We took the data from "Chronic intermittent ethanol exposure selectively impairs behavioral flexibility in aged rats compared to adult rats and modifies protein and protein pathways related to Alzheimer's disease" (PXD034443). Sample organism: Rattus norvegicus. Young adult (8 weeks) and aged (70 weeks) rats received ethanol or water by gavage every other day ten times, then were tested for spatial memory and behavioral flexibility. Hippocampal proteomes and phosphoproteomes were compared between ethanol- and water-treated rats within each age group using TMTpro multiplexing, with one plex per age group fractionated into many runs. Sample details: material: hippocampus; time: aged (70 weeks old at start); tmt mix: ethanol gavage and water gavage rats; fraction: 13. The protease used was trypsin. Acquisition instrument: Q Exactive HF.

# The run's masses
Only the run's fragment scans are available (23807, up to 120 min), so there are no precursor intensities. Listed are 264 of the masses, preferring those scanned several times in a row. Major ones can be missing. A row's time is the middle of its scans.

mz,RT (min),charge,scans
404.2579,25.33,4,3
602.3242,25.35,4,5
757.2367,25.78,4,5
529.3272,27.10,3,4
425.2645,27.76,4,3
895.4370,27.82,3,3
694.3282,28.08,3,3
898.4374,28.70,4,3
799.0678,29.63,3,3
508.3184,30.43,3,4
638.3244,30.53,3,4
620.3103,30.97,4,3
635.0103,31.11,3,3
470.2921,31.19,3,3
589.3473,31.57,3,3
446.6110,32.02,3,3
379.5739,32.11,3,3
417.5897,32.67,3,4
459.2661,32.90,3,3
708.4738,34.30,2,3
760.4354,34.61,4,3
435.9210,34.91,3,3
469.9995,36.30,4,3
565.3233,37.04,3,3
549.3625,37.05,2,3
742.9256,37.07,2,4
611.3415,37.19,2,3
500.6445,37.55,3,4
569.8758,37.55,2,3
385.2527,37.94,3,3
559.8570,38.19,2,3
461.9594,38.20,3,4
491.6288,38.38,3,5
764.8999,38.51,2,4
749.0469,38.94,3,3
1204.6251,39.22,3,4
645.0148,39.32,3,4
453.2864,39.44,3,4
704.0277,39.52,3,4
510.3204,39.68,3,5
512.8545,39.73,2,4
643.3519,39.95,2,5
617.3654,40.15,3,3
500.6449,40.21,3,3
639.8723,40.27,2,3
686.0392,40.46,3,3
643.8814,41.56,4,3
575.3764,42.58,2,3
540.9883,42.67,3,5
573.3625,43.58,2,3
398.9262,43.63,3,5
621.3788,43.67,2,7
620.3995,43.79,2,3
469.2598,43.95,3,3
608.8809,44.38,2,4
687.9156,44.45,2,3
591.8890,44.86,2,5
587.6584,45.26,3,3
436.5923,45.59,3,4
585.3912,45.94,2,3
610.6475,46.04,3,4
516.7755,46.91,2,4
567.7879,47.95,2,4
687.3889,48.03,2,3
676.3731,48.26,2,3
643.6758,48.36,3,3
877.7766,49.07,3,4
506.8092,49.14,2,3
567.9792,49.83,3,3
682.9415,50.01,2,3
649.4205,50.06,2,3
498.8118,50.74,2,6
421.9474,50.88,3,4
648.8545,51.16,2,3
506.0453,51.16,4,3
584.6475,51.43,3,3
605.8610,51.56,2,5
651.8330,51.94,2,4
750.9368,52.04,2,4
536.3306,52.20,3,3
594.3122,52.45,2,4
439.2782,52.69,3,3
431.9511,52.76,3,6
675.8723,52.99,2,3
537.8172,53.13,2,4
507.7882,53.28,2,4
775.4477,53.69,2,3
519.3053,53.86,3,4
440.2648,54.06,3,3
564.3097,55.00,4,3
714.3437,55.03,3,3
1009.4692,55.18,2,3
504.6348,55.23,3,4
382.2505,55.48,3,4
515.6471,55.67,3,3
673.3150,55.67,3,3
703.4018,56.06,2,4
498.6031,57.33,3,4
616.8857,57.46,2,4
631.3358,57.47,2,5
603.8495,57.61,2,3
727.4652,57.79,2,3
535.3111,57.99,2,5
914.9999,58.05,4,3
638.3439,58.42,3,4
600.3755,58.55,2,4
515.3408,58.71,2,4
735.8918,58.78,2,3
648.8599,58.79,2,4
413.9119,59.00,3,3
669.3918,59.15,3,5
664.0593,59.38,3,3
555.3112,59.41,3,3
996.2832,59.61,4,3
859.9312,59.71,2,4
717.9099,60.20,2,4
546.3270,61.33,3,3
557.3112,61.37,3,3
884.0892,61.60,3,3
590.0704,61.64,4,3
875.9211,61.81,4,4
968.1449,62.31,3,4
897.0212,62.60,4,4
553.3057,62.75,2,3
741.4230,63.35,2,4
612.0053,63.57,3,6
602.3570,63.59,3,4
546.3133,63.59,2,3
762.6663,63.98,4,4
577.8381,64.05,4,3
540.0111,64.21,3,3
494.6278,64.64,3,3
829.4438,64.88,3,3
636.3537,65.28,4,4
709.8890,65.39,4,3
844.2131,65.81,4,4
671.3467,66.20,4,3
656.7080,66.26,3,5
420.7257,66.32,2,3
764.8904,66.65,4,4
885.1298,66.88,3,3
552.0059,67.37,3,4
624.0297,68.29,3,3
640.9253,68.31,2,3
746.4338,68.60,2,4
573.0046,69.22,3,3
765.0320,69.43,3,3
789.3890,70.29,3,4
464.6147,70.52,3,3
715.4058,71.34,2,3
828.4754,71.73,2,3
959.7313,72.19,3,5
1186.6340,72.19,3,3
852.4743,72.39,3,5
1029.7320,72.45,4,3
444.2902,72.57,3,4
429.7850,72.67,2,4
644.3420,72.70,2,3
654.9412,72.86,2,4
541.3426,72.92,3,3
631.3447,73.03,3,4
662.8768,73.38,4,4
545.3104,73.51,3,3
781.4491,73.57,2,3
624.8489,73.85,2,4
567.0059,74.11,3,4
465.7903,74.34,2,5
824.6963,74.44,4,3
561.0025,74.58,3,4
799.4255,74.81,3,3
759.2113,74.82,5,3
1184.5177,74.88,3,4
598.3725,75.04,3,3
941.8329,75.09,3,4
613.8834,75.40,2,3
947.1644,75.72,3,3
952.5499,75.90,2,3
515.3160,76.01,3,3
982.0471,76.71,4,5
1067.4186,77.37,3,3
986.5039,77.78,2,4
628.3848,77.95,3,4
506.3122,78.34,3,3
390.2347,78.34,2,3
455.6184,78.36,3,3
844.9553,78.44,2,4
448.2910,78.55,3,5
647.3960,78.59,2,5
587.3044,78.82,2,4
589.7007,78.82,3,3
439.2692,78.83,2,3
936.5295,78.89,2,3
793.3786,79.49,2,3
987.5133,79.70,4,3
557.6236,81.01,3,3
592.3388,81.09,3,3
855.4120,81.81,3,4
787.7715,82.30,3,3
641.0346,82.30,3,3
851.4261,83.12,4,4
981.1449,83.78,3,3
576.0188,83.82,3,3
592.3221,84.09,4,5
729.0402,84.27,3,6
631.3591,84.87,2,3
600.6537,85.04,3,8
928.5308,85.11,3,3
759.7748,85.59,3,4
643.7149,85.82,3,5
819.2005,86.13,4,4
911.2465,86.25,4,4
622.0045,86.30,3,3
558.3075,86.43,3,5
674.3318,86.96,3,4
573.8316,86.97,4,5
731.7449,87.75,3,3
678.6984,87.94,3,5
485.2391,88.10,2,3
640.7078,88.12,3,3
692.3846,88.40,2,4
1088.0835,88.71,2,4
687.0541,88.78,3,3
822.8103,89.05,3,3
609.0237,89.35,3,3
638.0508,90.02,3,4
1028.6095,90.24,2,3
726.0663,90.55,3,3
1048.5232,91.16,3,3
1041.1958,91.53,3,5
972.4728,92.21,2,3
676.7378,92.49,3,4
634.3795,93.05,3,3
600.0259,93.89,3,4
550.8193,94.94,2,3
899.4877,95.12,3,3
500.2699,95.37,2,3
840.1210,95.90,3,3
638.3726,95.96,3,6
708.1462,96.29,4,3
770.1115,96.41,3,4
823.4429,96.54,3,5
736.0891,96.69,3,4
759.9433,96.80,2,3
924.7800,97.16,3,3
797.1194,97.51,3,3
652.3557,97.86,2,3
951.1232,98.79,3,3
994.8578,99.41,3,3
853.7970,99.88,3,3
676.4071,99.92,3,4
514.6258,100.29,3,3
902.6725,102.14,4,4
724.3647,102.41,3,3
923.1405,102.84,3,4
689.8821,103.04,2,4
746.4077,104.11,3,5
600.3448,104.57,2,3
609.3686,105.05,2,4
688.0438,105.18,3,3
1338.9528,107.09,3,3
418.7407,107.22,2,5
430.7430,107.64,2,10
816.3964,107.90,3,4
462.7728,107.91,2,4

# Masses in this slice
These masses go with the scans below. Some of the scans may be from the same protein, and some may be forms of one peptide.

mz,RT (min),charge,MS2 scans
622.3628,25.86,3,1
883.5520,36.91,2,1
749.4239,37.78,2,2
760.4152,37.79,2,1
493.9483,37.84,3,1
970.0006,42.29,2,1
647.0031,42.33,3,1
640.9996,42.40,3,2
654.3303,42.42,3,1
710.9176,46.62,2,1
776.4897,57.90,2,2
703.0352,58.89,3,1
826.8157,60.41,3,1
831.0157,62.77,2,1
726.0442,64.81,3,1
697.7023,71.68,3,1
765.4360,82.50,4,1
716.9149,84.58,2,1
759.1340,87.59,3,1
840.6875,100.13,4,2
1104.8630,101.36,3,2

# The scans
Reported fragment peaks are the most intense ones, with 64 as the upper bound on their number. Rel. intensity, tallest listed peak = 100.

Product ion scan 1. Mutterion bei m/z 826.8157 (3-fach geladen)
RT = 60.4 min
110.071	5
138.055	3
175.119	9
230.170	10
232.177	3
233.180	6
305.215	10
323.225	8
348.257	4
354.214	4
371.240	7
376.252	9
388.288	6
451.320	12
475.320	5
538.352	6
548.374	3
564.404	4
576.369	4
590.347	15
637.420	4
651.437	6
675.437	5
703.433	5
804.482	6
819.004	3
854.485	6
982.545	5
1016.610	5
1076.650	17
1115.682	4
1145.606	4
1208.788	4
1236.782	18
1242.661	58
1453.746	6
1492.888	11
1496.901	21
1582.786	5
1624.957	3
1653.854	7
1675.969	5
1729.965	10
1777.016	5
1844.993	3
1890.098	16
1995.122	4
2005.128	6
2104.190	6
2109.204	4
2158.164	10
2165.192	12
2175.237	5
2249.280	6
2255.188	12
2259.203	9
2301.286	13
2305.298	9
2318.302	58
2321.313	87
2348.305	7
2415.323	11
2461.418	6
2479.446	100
Annotation: 175.119 y1 +R; 371.240 y3 +PV; 854.485 y7; 982.545 y8 +Q; 1145.606 y9 +Y; 1242.661 y10 +P; 376.252 b1 +[TMTpro]-A; 475.320 b2 +V; 590.347 b3 +D; 703.433 b4 +L; 804.482 b5 +T; 1236.782 b6 +K[TMTpro]; 1496.901 b8 +PY; 1624.957 b9 +Q; 1995.122 b12 +NQQ; 354.214 y3-NH3; 348.257 a1; 1208.788 a6; 305.215 intact tag
Leading candidate: [TMTpro]-AVDLTK[TMTpro]PYQNQQLPVR
Confidence: almost certain
Runners-up: none found
Source protein: Similar to KIAA1128 protein (Predicted), isoform CRA_a (Ccser2, A6K9I4)
Further peaks fit a co-eluting peptide: [TMTpro]-TGLVQNVVSK[TMTpro], 2+, precursor 827.01. Ions: 451.320 y1; 538.352 y2; 576.369 b3; 637.420 y3; 675.437 b4; 1016.610 b7; 1115.682 b8

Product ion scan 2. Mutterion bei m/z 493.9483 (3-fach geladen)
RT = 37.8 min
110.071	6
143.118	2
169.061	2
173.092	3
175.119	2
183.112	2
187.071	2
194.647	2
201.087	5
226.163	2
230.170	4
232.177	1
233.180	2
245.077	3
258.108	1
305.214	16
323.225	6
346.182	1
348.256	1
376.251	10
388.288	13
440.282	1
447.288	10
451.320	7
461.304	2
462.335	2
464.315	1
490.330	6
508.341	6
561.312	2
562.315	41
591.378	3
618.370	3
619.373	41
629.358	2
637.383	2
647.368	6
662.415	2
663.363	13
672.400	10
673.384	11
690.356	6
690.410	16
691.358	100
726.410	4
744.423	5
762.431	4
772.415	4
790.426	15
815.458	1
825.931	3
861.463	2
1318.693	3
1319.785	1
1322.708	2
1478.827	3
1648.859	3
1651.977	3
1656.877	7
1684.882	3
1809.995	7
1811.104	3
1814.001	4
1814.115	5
Annotation: 451.320 y1 +K[TMTpro]; 226.163 y1++; 508.341 y2 +G; 619.373 y3 +E[Dehydrated]; 690.410 y4 +A; 376.251 b1 +[TMTpro]-A; 447.288 b2 +A; 562.315 b3 +D; 691.358 b4 +E; 790.426 b5 +V; 861.463 b6 +A; 490.330 y2-H2O; 672.400 y4-H2O; 673.384 y4-NH3; 772.415 b5-H2O; 348.256 a1; 663.363 a4; 762.431 a5; 169.061 internal E[Dehydrated]G; 187.071 internal AD; 245.077 internal DE; 305.214 intact tag
Leading candidate: [TMTpro]-AADEVAE[Dehydrated]GK[TMTpro]
Confidence: highly likely
Runners-up: none found
Source protein: Fumarate hydratase, mitochondrial (Fh, P14408)

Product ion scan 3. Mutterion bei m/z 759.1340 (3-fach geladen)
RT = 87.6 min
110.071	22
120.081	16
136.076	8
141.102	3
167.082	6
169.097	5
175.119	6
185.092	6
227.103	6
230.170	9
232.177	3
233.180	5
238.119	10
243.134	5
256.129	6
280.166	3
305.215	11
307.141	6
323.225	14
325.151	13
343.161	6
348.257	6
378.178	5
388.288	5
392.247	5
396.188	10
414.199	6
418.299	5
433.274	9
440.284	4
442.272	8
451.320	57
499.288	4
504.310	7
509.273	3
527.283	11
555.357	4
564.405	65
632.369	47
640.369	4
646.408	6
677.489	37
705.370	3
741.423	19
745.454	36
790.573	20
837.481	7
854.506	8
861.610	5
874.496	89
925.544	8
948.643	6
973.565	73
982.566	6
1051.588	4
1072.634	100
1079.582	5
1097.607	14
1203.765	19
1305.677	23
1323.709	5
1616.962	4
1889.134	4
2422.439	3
Annotation: 451.320 y1 +K[TMTpro]; 564.405 y2 +I; 677.489 y3 +I; 790.573 y4 +L; 861.610 y5 +A; 948.643 y6 +S; 1203.765 y9 +PSA; 433.274 b1 +[TMTpro]-Q; 504.310 b2 +A; 632.369 b3 +Q; 745.454 b4 +I; 874.496 b5 +E; 973.565 b6 +V; 1072.634 b7 +V; 167.082 internal PS-H2O; 185.092 internal PS; 238.119 internal PSA-H2O; 243.134 internal IE; 256.129 internal PSA; 343.161 internal PSAS; 414.199 internal PSASA; 527.283 internal PSASAL; 305.215 intact tag
Leading candidate: [TMTpro]-QAQIEVVPSASALIIK[TMTpro]
Confidence: almost certain
Runners-up: none found
Source protein: Large ribosomal subunit protein uL11 (Rpl12, P23358)

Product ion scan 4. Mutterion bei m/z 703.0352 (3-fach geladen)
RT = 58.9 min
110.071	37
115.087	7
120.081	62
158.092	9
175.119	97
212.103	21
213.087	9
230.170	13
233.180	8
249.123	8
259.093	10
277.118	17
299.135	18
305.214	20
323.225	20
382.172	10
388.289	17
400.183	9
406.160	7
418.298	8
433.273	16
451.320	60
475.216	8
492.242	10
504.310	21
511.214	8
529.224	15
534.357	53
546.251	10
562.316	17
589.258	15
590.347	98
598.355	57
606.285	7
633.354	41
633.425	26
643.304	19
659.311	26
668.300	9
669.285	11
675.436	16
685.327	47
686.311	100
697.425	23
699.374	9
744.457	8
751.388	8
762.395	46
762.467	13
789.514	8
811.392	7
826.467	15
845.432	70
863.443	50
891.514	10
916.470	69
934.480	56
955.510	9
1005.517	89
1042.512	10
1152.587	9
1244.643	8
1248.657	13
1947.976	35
Annotation: 451.320 y1 +K[TMTpro]; 598.355 y2 +M[Oxidation]; 697.425 y3 +V; 826.467 y4 +E; 955.510 y5 +E; 1244.643 y8 +AAF; 433.273 b1 +[TMTpro]-Q; 504.310 b2 +A; 633.354 b3 +E; 762.395 b4 +E; 863.443 b5 +T; 934.480 b6 +A; 1005.517 b7 +A; 1152.587 b8 +F; 534.357 y2-CH4SO; 633.425 y3-CH4SO; 762.467 y4-CH4SO; 891.514 y5-CH4SO; 845.432 b5-H2O; 916.470 b6-H2O; 249.123 internal FE-CO; 259.093 internal EE; 277.118 internal FE; 406.160 internal FEE; 120.081 immonium F; 305.214 intact tag
Leading candidate: [TMTpro]-QAEETAAFEEVM[Oxidation]K[TMTpro]
Confidence: almost certain
Runners-up: none found
Source protein: CREB-regulated transcription coactivator 1 (Crtc1, Q157S1)

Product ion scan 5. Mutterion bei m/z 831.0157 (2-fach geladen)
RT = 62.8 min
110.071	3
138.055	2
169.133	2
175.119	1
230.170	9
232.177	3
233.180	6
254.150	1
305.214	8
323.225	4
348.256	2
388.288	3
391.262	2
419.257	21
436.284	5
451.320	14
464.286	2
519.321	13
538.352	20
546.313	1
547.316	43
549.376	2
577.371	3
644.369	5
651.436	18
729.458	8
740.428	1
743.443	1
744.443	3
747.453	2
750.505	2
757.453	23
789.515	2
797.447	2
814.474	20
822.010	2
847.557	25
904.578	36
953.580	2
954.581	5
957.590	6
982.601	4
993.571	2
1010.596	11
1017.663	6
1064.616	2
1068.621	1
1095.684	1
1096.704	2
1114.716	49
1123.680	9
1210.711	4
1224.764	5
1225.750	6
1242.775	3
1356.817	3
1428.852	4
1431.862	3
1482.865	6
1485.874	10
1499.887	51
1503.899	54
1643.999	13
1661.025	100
Annotation: 451.320 y1 +K[TMTpro]; 538.352 y2 +S; 651.436 y3 +L; 750.505 y4 +V; 847.557 y5 +P; 904.578 y6 +G; 1017.663 y7 +L; 1114.716 y8 +P; 1242.775 y9 +Q; 419.257 b1 +[TMTpro]-N; 547.316 b2 +Q; 644.369 b3 +P; 757.453 b4 +L; 814.474 b5 +G; 1010.596 b7 +PV; 1123.680 b8 +L; 1210.711 b9 +S; 1096.704 y8-H2O; 1224.764 y9-H2O; 1225.750 y9-NH3; 740.428 b4-NH3; 797.447 b5-NH3; 993.571 b7-NH3; 391.262 a1; 519.321 a2; 729.458 a4; 982.601 a7; 1095.684 a8; 822.010 parent-H2O++; 1661.025 parent; 254.150 internal GPV; 464.286 internal PLGPV; 577.371 internal PLGPVL; 305.214 intact tag
Leading candidate: [TMTpro]-NQPLGPVLSK[TMTpro]
Confidence: almost certain
Runners-up: none found
Source protein: SHC-transforming protein 3 (Shc3, O70143)

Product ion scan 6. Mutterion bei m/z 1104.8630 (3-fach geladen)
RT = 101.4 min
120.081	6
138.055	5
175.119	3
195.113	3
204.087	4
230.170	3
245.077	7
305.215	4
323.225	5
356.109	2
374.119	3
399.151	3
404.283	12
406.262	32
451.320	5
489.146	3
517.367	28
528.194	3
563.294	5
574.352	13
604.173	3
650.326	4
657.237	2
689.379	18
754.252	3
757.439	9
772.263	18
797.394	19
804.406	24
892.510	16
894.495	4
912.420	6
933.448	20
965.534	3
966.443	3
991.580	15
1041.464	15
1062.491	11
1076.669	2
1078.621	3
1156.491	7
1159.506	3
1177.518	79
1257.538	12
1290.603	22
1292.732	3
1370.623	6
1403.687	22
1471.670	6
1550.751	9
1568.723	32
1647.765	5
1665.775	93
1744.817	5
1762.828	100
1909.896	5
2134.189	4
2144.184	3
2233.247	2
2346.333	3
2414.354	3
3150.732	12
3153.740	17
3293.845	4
Annotation: 175.119 y1 +R; 563.294 y5; 650.326 y6 +S; 797.394 y7 +F; 912.420 y8 +D; 1041.464 y9 +E; 1156.491 y10 +D; 1257.538 y11 +T; 1370.623 y12 +L; 1471.670 y13 +T; 1568.723 y14 +P; 1665.775 y15 +P; 1762.828 y16 +P; 1909.896 y17 +F; 406.262 b1 +[TMTpro]-T; 574.352 b3 +PA; 689.379 b4 +D; 804.406 b5 +D; 933.448 b6 +E; 1062.491 b7 +E; 1177.518 b8 +D; 1290.603 b9 +I; 1403.687 b10 +L; 1550.751 b11 +F; 1647.765 y15-H2O; 1744.817 y16-H2O; 1159.506 b8-H2O; 195.113 internal PP; 245.077 internal DE; 356.109 internal DEE-H2O; 374.119 internal DEE; 399.151 internal PADD; 489.146 internal DDEE; 528.194 internal PADDE; 657.237 internal PADDEE; 120.081 immonium F; 305.215 intact tag
Leading candidate: [TMTpro]-TPADDEEDILFPPPTLTDEDFSPFGSR
Confidence: almost certain
Runners-up: none found
Source protein: WASH complex subunit 2 (Washc2, Q80X08)

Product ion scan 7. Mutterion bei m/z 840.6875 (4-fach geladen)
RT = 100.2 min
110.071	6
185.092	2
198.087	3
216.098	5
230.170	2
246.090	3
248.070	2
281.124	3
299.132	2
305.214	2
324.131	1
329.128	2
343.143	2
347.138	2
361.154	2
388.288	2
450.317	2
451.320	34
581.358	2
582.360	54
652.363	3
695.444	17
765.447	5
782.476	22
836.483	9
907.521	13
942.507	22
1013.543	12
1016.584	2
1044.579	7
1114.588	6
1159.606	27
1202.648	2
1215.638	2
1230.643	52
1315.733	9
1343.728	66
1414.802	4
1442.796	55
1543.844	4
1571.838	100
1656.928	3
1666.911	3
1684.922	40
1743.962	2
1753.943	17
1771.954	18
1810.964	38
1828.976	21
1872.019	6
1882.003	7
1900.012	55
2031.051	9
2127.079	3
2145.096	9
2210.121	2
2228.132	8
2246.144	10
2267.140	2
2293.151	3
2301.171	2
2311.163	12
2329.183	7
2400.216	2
Annotation: 451.320 y1 +K[TMTpro]; 582.360 y2 +M; 695.444 y3 +L; 782.476 y4 +S; 942.507 y5 +C[Carbamidomethyl]; 1013.543 y6 +A; 1114.588 y7 +T; 1215.638 y8 +T; 652.363 b3 +[TMTpro]-FEA; 765.447 b4 +L; 836.483 b5 +A; 907.521 b6 +A; 1044.579 b7 +H; 1159.606 b8 +D; 1230.643 b9 +A; 1343.728 b10 +L; 1442.796 b11 +V; 1571.838 b12 +E; 1684.922 b13 +L; 1771.954 b14 +S; 1828.976 b15 +G; 1900.012 b16 +A; 2031.051 b17 +M; 2145.096 b18 +N; 2246.144 b19 +T; 1666.911 b13-H2O; 1753.943 b14-H2O; 1810.964 b15-H2O; 1882.003 b16-H2O; 2127.079 b18-H2O; 2228.132 b19-H2O; 2329.183 b20-H2O; 2400.216 b21-H2O; 1016.584 a7; 1202.648 a9; 1315.733 a10; 1414.802 a11; 1543.844 a12; 1656.928 a13; 1743.962 a14; 1872.019 a16; 198.087 internal NT-H2O; 216.098 internal NT; 246.090 internal MN; 248.070 internal C[Carbamidomethyl]S; 324.131 internal AHD; 329.128 internal MNT-H2O; 343.143 internal C[Carbamidomethyl]SL-H2O; 347.138 internal MNT; 361.154 internal C[Carbamidomethyl]SL; 110.071 immonium H; 305.214 intact tag
Leading candidate: [TMTpro]-FEALAAHDALVELSGAMNTTAC[Carbamidomethyl]SLMK[TMTpro]
Confidence: almost certain
Runners-up: none found
Source protein: Fumarate hydratase, mitochondrial (Fh, P14408)

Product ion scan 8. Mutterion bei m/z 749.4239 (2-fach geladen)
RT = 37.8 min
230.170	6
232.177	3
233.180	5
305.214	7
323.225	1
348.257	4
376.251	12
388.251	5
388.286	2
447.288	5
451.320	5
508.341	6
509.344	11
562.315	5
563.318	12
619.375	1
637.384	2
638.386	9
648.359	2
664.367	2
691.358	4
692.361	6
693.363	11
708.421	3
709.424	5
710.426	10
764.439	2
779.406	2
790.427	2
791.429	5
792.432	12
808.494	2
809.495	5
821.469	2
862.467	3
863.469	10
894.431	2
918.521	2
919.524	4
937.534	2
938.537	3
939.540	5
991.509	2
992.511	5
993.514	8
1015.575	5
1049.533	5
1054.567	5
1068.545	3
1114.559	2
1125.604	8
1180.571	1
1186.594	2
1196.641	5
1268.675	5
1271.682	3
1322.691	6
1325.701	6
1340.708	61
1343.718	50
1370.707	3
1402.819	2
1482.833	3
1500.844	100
Compared with scan 2, the neutral mass is about 18.01 Da heavier. Shared peaks include that scan's b1, b2, b3, b4, b5, y1 and y2. Shifted by that mass: scan 2's y3 to 637.384, y4 to 708.421.
Annotation: 451.320 y1 +K[TMTpro]; 508.341 y2 +G; 637.384 y3 +E; 708.421 y4 +A; 376.251 b1 +[TMTpro]-A; 447.288 b2 +A; 562.315 b3 +D; 691.358 b4 +E; 790.427 b5 +V; 619.375 y3-H2O; 918.521 y6-H2O; 348.257 a1; 305.214 intact tag
Leading candidate: [TMTpro]-AADEVAEGK[TMTpro]
Confidence: highly likely
Runners-up: none found
Source protein: Fumarate hydratase, mitochondrial (Fh, P14408)

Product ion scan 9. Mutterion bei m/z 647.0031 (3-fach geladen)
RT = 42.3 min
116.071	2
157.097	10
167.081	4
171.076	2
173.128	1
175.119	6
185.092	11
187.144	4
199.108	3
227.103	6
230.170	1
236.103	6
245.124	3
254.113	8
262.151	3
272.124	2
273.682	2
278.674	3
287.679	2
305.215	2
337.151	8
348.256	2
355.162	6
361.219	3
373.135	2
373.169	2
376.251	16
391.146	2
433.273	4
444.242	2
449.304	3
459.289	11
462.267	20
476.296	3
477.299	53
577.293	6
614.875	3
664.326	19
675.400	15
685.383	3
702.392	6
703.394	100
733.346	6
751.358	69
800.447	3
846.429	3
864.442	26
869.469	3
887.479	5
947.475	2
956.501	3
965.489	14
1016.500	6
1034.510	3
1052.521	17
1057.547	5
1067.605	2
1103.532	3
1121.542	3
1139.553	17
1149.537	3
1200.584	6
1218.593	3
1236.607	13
Annotation: 175.119 y1 +R; 262.151 y2 +S; 361.219 y3 +V; 462.267 y4 +T; 577.293 y5 +D; 664.326 y6 +S; 751.358 y7 +S; 864.442 y8 +L; 965.489 y9 +T; 1052.521 y10 +S; 1139.553 y11 +S; 1236.607 y12 +P; 376.251 b1 +[TMTpro]-A; 477.299 b2 +T; 703.394 b4 +PE; 800.447 b5 +P; 887.479 b6 +S; 245.124 y2-NH3; 733.346 y7-H2O; 846.429 y8-H2O; 947.475 y9-H2O; 1034.510 y10-H2O; 1121.542 y11-H2O; 1218.593 y12-H2O; 459.289 b2-H2O; 685.383 b4-H2O; 869.469 b6-H2O; 956.501 b7-H2O; 1057.547 b8-H2O; 348.256 a1; 449.304 a2; 675.400 a4; 157.097 internal PS-CO; 167.081 internal PS-H2O; 185.092 internal PS; 199.108 internal TP; 227.103 internal PE; 254.113 internal PSS-H2O; 272.124 internal PSS; 373.169 internal PSST; 391.146 internal SSDT; 305.215 intact tag
Leading candidate: [TMTpro]-ATPEPSSTLSSDTVSR
Confidence: almost certain
Runners-up: none found
Source protein: Coronin-1A (Coro1a, Q91ZN1)

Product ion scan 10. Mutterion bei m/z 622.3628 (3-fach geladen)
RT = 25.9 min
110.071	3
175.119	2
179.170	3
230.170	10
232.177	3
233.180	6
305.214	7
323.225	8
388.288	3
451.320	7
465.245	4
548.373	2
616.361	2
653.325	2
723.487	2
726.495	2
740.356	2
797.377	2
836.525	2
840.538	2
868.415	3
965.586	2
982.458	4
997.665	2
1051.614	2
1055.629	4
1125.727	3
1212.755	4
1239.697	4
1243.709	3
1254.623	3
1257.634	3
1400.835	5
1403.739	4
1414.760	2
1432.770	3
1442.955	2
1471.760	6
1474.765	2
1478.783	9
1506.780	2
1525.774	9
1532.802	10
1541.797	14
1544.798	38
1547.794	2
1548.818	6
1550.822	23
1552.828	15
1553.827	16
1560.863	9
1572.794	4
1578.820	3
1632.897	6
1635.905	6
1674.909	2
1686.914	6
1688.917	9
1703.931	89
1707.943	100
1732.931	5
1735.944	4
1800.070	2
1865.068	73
Annotation: 451.320 y1 +K[TMTpro]; 997.665 y3 +NK[TMTpro]; 1125.727 y5 +GA; 1212.755 y6 +S; 1400.835 y8 +ST; 465.245 b1 +[TMTpro]-C[Carbamidomethyl]; 653.325 b3 +ST; 740.356 b4 +S; 797.377 b5 +G; 868.415 b6 +A; 982.458 b7 +N; 1414.760 b8 +K[TMTpro]; 616.361 parent-H2O+++; 1865.068 parent; 305.214 intact tag
Leading candidate: [TMTpro]-C[Carbamidomethyl]STSGANK[TMTpro]K[TMTpro]
Confidence: highly likely
Runners-up: none found
Source protein: P2Y purinoceptor 12 (P2ry12, Q9EPX4)

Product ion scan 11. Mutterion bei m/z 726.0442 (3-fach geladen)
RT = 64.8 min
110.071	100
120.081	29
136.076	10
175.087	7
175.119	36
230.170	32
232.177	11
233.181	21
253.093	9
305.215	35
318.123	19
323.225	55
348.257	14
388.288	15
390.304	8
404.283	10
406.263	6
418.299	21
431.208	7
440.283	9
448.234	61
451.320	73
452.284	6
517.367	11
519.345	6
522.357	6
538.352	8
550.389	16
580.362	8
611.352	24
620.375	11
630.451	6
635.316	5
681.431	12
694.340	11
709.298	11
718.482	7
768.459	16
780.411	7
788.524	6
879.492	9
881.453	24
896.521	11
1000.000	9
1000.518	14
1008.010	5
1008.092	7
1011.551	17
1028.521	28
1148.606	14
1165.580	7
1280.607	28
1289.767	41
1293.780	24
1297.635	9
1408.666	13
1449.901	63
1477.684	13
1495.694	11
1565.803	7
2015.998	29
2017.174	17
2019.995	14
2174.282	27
Annotation: 451.320 y1 +K[TMTpro]; 550.389 y2 +V; 681.431 y3 +M; 768.459 y4 +S; 896.521 y5 +Q; 1011.551 y6 +D; 1148.606 y7 +H; 418.299 b1 +[TMTpro]-L; 620.375 b2 +W[Oxidation]; 780.411 b3 +C[Carbamidomethyl]; 881.453 b4 +T; 1028.521 b5 +F; 1165.580 b6 +H; 1280.607 b7 +D; 1408.666 b8 +Q; 1495.694 b9 +S; 879.492 y5-NH3; 1477.684 b9-H2O; 390.304 a1; 110.071 immonium H; 120.081 immonium F; 305.215 intact tag
Leading candidate: [TMTpro]-LW[Oxidation]C[Carbamidomethyl]TFHDQSMVK[TMTpro]
Confidence: highly likely
Runners-up: none found
Source protein: Aldo-keto reductase family 1 member B1 (Akr1b1, P07943)

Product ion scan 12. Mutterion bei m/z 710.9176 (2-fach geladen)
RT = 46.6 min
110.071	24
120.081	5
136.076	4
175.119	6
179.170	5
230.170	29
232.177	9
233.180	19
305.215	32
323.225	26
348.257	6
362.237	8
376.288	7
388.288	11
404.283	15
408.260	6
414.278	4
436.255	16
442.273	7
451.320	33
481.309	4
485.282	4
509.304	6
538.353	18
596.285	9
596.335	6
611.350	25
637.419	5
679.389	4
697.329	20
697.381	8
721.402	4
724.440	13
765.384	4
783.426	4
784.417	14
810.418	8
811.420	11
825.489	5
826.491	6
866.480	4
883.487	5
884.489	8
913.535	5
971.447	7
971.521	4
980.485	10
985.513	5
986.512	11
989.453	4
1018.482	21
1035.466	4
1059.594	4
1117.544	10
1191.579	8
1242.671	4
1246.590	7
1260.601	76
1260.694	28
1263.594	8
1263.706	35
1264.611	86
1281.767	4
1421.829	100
Annotation: 451.320 y1 +K[TMTpro]; 538.353 y2 +S; 637.419 y3 +V; 724.440 y4 +S; 825.489 y5 +T; 1059.594 y7 +FS; 362.237 b1 +[TMTpro]-G; 509.304 b2 +F; 596.335 b3 +S; 697.381 b4 +T; 784.417 b5 +S; 883.487 b6 +V; 481.309 a2; 120.081 immonium F; 305.215 intact tag
Leading candidate: [TMTpro]-GFSTSVSK[TMTpro]
Confidence: highly likely
Runners-up: none found
Source protein: Phenylalanine--tRNA ligase alpha subunit (Farsa, Q505J8)

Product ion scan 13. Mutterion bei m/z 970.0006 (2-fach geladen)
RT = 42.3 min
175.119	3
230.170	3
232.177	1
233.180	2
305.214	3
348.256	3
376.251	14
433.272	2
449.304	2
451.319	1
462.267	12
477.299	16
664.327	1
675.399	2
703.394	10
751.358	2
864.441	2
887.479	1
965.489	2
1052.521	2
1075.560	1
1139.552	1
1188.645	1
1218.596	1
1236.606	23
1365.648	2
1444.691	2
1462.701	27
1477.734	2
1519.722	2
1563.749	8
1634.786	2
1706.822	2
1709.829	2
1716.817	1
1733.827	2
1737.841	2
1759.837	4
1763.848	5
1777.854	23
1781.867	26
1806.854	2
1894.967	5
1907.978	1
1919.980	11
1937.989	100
Same neutral mass as scan 9, in a different charge state and at about the same time. The peaks in common include that scan's y4, y6, y7, y8, y9, y10, y11 and y12.
Annotation: 175.119 y1 +R; 462.267 y4 +TVS; 664.327 y6 +SD; 751.358 y7 +S; 864.441 y8 +L; 965.489 y9 +T; 1052.521 y10 +S; 1139.552 y11 +S; 1236.606 y12 +P; 1365.648 y13 +E; 1462.701 y14 +P; 1563.749 y15 +T; 376.251 b1 +[TMTpro]-A; 477.299 b2 +T; 703.394 b4 +PE; 887.479 b6 +PS; 1075.560 b8 +ST; 1188.645 b9 +L; 1477.734 b12 +SSD; 1218.596 y12-H2O; 1444.691 y14-H2O; 348.256 a1; 449.304 a2; 675.399 a4; 305.214 intact tag
Leading candidate: [TMTpro]-ATPEPSSTLSSDTVSR
Confidence: almost certain
Runners-up: none found
Source protein: Coronin-1A (Coro1a, Q91ZN1)

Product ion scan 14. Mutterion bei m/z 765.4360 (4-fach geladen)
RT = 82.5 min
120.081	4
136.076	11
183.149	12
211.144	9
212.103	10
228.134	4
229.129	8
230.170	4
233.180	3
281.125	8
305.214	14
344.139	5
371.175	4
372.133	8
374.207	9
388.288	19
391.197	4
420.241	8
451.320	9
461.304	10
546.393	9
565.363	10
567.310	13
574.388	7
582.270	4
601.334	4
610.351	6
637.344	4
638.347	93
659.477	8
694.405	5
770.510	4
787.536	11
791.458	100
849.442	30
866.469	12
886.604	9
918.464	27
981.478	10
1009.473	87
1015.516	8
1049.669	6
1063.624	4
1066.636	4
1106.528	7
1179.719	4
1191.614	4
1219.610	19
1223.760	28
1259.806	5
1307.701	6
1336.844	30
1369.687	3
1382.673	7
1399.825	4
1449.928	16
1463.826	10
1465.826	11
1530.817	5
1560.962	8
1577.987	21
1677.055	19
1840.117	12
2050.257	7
Annotation: 451.320 y1 +K[TMTpro]; 565.363 y2 +N; 694.405 y3 +E; 791.458 y4 +P; 1223.760 y5 +K[TMTpro]; 1336.844 y6 +L; 1449.928 y7 +I; 1577.987 y8 +Q; 1677.055 y9 +V; 1840.117 y10 +Y; 2050.257 y12 +PL; 420.241 b1 +[TMTpro]-D; 567.310 b2 +F; 638.347 b3 +A; 849.442 b5 +PN; 1009.473 b6 +C[Carbamidomethyl]; 1106.528 b7 +P; 1219.610 b8 +L; 1382.673 b9 +Y; 1560.962 y8-NH3; 610.351 a3; 981.478 a6; 1191.614 a8; 183.149 internal PL-CO; 211.144 internal PL; 212.103 internal PN; 228.134 internal VQ; 371.175 internal C[Carbamidomethyl]PL; 372.133 internal PNC[Carbamidomethyl]; 374.207 internal PLY; 391.197 internal YVQ; 546.393 internal LK[TMTpro]; 582.270 internal PNC[Carbamidomethyl]PL; 601.334 internal PLYVQ; 659.477 internal ILK[TMTpro]; 787.536 internal QILK[TMTpro]; 120.081 immonium F; 136.076 immonium Y; 305.214 intact tag
Leading candidate: [TMTpro]-DFAPNC[Carbamidomethyl]PLYVQILK[TMTpro]PENK[TMTpro]
Confidence: almost certain
Runners-up: none found
Source protein: Potassium channel subfamily T member 2 (Kcnt2, Q6UVM4) (or a close relative)

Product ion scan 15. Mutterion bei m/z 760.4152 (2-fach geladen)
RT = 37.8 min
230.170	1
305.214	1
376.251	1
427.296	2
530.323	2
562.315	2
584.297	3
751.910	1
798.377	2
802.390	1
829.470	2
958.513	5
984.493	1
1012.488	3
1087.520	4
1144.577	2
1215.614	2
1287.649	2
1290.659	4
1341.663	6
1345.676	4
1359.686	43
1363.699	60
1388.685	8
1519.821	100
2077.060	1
Annotation: 829.470 y5; 958.513 y6 +E; 1144.577 y8 +AD; 376.251 b1 +[TMTpro]-A; 562.315 b3 +AD; 1012.488 b7; 984.493 a7; 1519.821 parent; 305.214 intact tag
Leading candidate: [TMTpro]-AADEVAEGK[TMTpro], carrying a sodium ion in place of a proton (+21.982 Da) at an undetermined site
Confidence: about even
Runners-up: none found
Source protein: Fumarate hydratase, mitochondrial (Fh, P14408), if the peptide is right

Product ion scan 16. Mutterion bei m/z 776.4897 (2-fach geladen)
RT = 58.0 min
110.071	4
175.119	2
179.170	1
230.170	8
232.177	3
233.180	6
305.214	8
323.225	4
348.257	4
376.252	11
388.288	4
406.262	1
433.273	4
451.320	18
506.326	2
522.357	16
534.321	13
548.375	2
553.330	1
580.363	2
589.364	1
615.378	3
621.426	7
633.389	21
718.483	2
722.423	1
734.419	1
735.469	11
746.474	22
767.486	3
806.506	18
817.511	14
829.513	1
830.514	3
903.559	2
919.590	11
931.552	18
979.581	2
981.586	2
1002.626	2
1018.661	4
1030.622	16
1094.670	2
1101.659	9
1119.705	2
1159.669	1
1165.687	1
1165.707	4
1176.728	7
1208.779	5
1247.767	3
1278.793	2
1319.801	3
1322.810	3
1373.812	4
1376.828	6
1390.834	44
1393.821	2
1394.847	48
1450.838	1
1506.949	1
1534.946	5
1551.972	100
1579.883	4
Annotation: 451.320 y1 +K[TMTpro]; 522.357 y2 +A; 621.426 y3 +V; 735.469 y4 +N; 806.506 y5 +A; 919.590 y6 +I; 1018.661 y7 +V; 1119.705 y8 +T; 1176.728 y9 +G; 376.252 b1 +[TMTpro]-A; 433.273 b2 +G; 534.321 b3 +T; 633.389 b4 +V; 746.474 b5 +I; 817.511 b6 +A; 931.552 b7 +N; 1030.622 b8 +V; 1101.659 b9 +A; 615.378 b4-H2O; 348.257 a1; 506.326 a3; 718.483 a5; 903.559 a7; 1002.626 a8; 767.486 parent-H2O++; 1551.972 parent; 305.214 intact tag
Leading candidate: [TMTpro]-AGTVIANVAK[TMTpro]
Confidence: almost certain
Runners-up: none found
Source protein: Protocadherin-19 (Pcdh19, A0A0G2K8I5)

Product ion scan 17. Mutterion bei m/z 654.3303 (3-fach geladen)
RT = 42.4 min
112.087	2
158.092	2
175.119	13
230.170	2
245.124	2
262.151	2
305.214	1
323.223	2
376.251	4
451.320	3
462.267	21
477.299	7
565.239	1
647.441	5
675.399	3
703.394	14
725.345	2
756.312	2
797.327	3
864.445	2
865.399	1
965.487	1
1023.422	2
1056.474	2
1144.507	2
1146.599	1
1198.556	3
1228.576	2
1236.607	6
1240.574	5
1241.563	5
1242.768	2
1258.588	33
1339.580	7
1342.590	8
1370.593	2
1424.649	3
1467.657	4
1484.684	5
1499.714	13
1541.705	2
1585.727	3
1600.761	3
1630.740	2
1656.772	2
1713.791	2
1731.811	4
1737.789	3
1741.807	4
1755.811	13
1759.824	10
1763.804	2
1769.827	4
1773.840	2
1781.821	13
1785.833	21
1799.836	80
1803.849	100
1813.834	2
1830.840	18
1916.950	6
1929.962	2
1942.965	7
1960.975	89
Relative to scan 9, this peptide measures about 21.98 Da heavier. Recurring here: scan 9's b1, b2, y1, y2, y4, y8, y9 and y12.
Annotation: 175.119 y1 +R; 262.151 y2 +S; 462.267 y4 +TV; 864.445 y8; 965.487 y9 +T; 1236.607 y12 +PSS; 1484.684 y14 +PE[Cation:Na]; 1585.727 y15 +T; 376.251 b1 +[TMTpro]-A; 477.299 b2 +T; 1499.714 b12; 1600.761 b13 +T; 158.092 y1-NH3; 245.124 y2-NH3; 1370.593 y13-NH3; 1467.657 y14-NH3; 1960.975 parent; 112.087 immonium R-NH3; 305.214 intact tag
Leading candidate: [TMTpro]-ATPEPSSTLSSDTVSR plus a sodium ion in place of a proton (+21.982 Da), site not determined
Confidence: highly likely
Runners-up: none found
Source protein: Coronin-1A (Coro1a, Q91ZN1)

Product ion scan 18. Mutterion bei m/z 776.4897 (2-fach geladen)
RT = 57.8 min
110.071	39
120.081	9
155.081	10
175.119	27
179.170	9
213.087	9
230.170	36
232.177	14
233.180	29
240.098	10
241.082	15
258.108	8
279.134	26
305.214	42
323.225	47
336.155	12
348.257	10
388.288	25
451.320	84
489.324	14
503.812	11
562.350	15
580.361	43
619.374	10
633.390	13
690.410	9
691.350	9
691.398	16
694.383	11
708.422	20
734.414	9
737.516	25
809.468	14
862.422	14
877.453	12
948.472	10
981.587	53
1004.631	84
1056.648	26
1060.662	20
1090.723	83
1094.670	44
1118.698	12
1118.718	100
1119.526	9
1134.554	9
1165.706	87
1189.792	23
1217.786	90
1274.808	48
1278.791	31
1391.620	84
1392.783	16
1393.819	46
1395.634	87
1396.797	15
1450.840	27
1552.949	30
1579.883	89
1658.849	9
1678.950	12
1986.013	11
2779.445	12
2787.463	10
Annotation: 451.320 y1 +K[TMTpro]; 633.390 b4; 580.361 y9-NH3++; 348.257 a1; 305.214 intact tag
Leading candidate: [TMTpro]-AGTVIANVAK[TMTpro]
Confidence: about even
Runners-up: [TMTpro]-M[Oxidation]RLLFLAVLR - less likely
The evidence is split between these peptides.
Source protein: Protocadherin-19 (Pcdh19, A0A0G2K8I5), if the peptide is right

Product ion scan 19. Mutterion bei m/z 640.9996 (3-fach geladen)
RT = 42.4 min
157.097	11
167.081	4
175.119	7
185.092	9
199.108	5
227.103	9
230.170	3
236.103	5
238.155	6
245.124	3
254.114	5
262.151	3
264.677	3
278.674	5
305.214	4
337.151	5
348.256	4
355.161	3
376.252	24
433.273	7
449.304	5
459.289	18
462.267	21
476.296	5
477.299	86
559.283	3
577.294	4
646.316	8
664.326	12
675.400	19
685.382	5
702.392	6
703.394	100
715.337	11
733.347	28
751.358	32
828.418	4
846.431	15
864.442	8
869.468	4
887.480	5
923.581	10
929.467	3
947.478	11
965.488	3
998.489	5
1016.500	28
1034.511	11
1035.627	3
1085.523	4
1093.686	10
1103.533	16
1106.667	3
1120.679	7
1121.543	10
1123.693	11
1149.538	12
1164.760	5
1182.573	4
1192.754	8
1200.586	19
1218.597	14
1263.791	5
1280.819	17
Annotation: 175.119 y1 +R; 262.151 y2 +S; 462.267 y4 +TV; 577.294 y5 +D; 664.326 y6 +S; 733.347 y7 +S[Dehydrated]; 846.431 y8 +L; 947.478 y9 +T; 1034.511 y10 +S; 1121.543 y11 +S; 1218.597 y12 +P; 376.252 b1 +[TMTpro]-A; 477.299 b2 +T; 703.394 b4 +PE; 887.480 b6 +PS; 245.124 y2-NH3; 559.283 y5-H2O; 646.316 y6-H2O; 715.337 y7-H2O; 828.418 y8-H2O; 929.467 y9-H2O; 1016.500 y10-H2O; 1103.533 y11-H2O; 1200.586 y12-H2O; 459.289 b2-H2O; 685.382 b4-H2O; 869.468 b6-H2O; 348.256 a1; 449.304 a2; 675.400 a4; 157.097 internal PS-CO; 167.081 internal PS-H2O; 185.092 internal PS; 199.108 internal TP; 227.103 internal PE; 305.214 intact tag
Leading candidate: [TMTpro]-ATPEPSSTLS[Dehydrated]SDTVSR
Confidence: about even
Runners-up: [TMTpro]-ATPEPSST[Dehydrated]LSSDTVSR - less likely; [TMTpro]-ATPEPSSTLSS[Dehydrated]DTVSR - less likely; [TMTpro]-ATPEPSS[Dehydrated]TLSSDTVSR - less likely
Localization is not certain.
Source protein: Coronin-1A (Coro1a, Q91ZN1)

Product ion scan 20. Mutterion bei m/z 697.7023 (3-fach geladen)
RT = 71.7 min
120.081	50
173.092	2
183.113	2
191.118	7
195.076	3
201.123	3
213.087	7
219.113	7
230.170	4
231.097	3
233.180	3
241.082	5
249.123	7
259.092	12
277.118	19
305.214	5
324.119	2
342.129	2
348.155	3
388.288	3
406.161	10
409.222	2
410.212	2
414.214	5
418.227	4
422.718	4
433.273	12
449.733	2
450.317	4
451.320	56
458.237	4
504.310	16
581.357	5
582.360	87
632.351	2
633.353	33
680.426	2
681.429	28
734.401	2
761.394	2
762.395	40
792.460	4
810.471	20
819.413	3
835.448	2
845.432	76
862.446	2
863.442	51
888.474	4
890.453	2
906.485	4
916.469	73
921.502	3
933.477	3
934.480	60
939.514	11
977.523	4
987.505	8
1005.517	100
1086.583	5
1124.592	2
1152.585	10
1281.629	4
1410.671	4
Against scan 4, the neutral mass is about 16.00 Da lighter. The peaks in common include scan 4's b2, b3, b4, b5, b6, b7, b8 and y1. Shifted by that mass: that scan's y2 to 582.360, y3 to 681.429, y4 to 810.471, y5 to 939.514.
Annotation: 451.320 y1 +K[TMTpro]; 582.360 y2 +M; 681.429 y3 +V; 810.471 y4 +E; 939.514 y5 +E; 1086.583 y6 +F; 433.273 b1 +[TMTpro]-Q; 504.310 b2 +A; 633.353 b3 +E; 762.395 b4 +E; 863.442 b5 +T; 934.480 b6 +A; 1005.517 b7 +A; 1152.585 b8 +F; 1281.629 b9 +E; 1410.671 b10 +E; 792.460 y4-H2O; 921.502 y5-H2O; 845.432 b5-H2O; 916.469 b6-H2O; 987.505 b7-H2O; 734.401 a4; 835.448 a5; 906.485 a6; 977.523 a7; 1124.592 a8; 173.092 internal TA; 191.118 internal AF-CO; 213.087 internal ET-H2O; 219.113 internal AF; 231.097 internal ET; 241.082 internal EE-H2O; 249.123 internal FE-CO; 259.092 internal EE; 277.118 internal FE; 348.155 internal AFE; 406.161 internal FEE; 120.081 immonium F; 305.214 intact tag
Leading candidate: [TMTpro]-QAEETAAFEEVMK[TMTpro]
Confidence: almost certain
Runners-up: none found
Source protein: CREB-regulated transcription coactivator 1 (Crtc1, Q157S1)

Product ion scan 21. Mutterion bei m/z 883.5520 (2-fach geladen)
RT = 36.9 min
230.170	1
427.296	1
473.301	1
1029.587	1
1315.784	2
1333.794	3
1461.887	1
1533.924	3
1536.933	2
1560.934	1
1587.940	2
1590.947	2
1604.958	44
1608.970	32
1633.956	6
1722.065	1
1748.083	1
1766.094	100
Annotation: 1029.587 y7; 1315.784 b7; 1766.094 parent
Leading candidate: [TMTpro]-K[TMTpro]GTVVAEK[TMTpro], carrying a sodium ion in place of a proton (+21.982 Da) at an undetermined site
Confidence: about even
Runners-up: none found
Source protein: Coronin-1A (Coro1a, Q91ZN1), if the peptide is right

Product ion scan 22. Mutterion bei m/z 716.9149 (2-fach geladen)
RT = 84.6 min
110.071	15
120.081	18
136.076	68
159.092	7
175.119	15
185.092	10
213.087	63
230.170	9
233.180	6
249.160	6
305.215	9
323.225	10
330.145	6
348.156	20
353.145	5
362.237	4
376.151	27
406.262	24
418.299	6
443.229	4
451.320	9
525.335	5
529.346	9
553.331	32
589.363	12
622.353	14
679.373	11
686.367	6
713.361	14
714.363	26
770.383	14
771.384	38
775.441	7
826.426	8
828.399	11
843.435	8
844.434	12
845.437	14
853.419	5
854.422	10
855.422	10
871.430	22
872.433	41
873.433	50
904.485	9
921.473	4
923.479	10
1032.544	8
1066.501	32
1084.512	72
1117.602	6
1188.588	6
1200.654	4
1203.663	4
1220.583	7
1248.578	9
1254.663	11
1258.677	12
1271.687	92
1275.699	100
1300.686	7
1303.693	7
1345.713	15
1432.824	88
Annotation: 175.119 y1 +R; 529.346 y4 +QIL; 362.237 b1 +[TMTpro]-G; 589.363 b3 +NI; 775.441 b4 +W; 904.485 b5 +E; 1032.544 b6 +Q; 1432.824 parent; 159.092 immonium W; 305.215 intact tag
Leading candidate: [TMTpro]-GNIWEQILR
Confidence: highly likely
Runners-up: none found
Source protein: Potassium channel subfamily T member 2 (Kcnt2, Q6UVM4)

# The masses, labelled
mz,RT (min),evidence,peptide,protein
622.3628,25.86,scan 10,[TMTpro]-C[Carbamidomethyl]STSGANK[TMTpro]K[TMTpro],P2ry12
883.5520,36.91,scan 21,"[TMTpro]-K[TMTpro]GTVVAEK[TMTpro] plus a sodium ion in place of a proton (+21.982 Da), site not determined (only a guess)","Coro1a, if the peptide is right"
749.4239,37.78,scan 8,[TMTpro]-AADEVAEGK[TMTpro],Fh
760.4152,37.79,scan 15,[TMTpro]-AADEVAEGK[TMTpro] + a sodium ion in place of a proton (+21.982 Da) (site open) (only a guess),"Fh, if the peptide is right"
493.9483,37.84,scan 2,[TMTpro]-AADEVAE[Dehydrated]GK[TMTpro],Fh
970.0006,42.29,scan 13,[TMTpro]-ATPEPSSTLSSDTVSR,Coro1a
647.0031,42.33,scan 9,[TMTpro]-ATPEPSSTLSSDTVSR,Coro1a
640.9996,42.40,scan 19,[TMTpro]-ATPEPSSTLS[Dehydrated]SDTVSR (site uncertain),Coro1a
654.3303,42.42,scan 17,[TMTpro]-ATPEPSSTLSSDTVSR with a sodium ion in place of a proton (+21.982 Da); the site is not settled,Coro1a
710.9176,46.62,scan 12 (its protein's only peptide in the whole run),[TMTpro]-GFSTSVSK[TMTpro],Farsa (rests on one peptide)
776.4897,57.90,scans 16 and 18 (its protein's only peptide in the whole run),[TMTpro]-AGTVIANVAK[TMTpro],Pcdh19 (rests on one peptide)
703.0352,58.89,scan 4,[TMTpro]-QAEETAAFEEVM[Oxidation]K[TMTpro],Crtc1
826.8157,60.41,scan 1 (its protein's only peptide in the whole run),[TMTpro]-AVDLTK[TMTpro]PYQNQQLPVR,Ccser2 (rests on one peptide)
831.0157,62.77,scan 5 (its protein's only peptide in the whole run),[TMTpro]-NQPLGPVLSK[TMTpro],Shc3 (rests on one peptide)
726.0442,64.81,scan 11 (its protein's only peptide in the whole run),[TMTpro]-LW[Oxidation]C[Carbamidomethyl]TFHDQSMVK[TMTpro],Akr1b1 (rests on one peptide)
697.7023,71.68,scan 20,[TMTpro]-QAEETAAFEEVMK[TMTpro],Crtc1
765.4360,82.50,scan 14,[TMTpro]-DFAPNC[Carbamidomethyl]PLYVQILK[TMTpro]PENK[TMTpro],Kcnt2 (or a close relative)
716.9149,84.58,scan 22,[TMTpro]-GNIWEQILR,Kcnt2
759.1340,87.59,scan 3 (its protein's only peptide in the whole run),[TMTpro]-QAQIEVVPSASALIIK[TMTpro],Rpl12 (rests on one peptide)
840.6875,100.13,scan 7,[TMTpro]-FEALAAHDALVELSGAMNTTAC[Carbamidomethyl]SLMK[TMTpro],Fh
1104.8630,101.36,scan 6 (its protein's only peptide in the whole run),[TMTpro]-TPADDEEDILFPPPTLTDEDFSPFGSR,Washc2 (rests on one peptide)

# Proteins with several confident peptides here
- Scans 2, 7 and 8: 2 peptides of Fumarate hydratase, mitochondrial (Fh, P14408). These scans cover residues 120-128 and 309-334 of its 507 residues. Scan 15 may belong here too.
- Scans 14 and 22: 2 peptides of Potassium channel subfamily T member 2 (Kcnt2, Q6UVM4). These scans cover residues 129-137 and 408-425 of its 1142 residues. 1 of the peptides could also come from a close relative.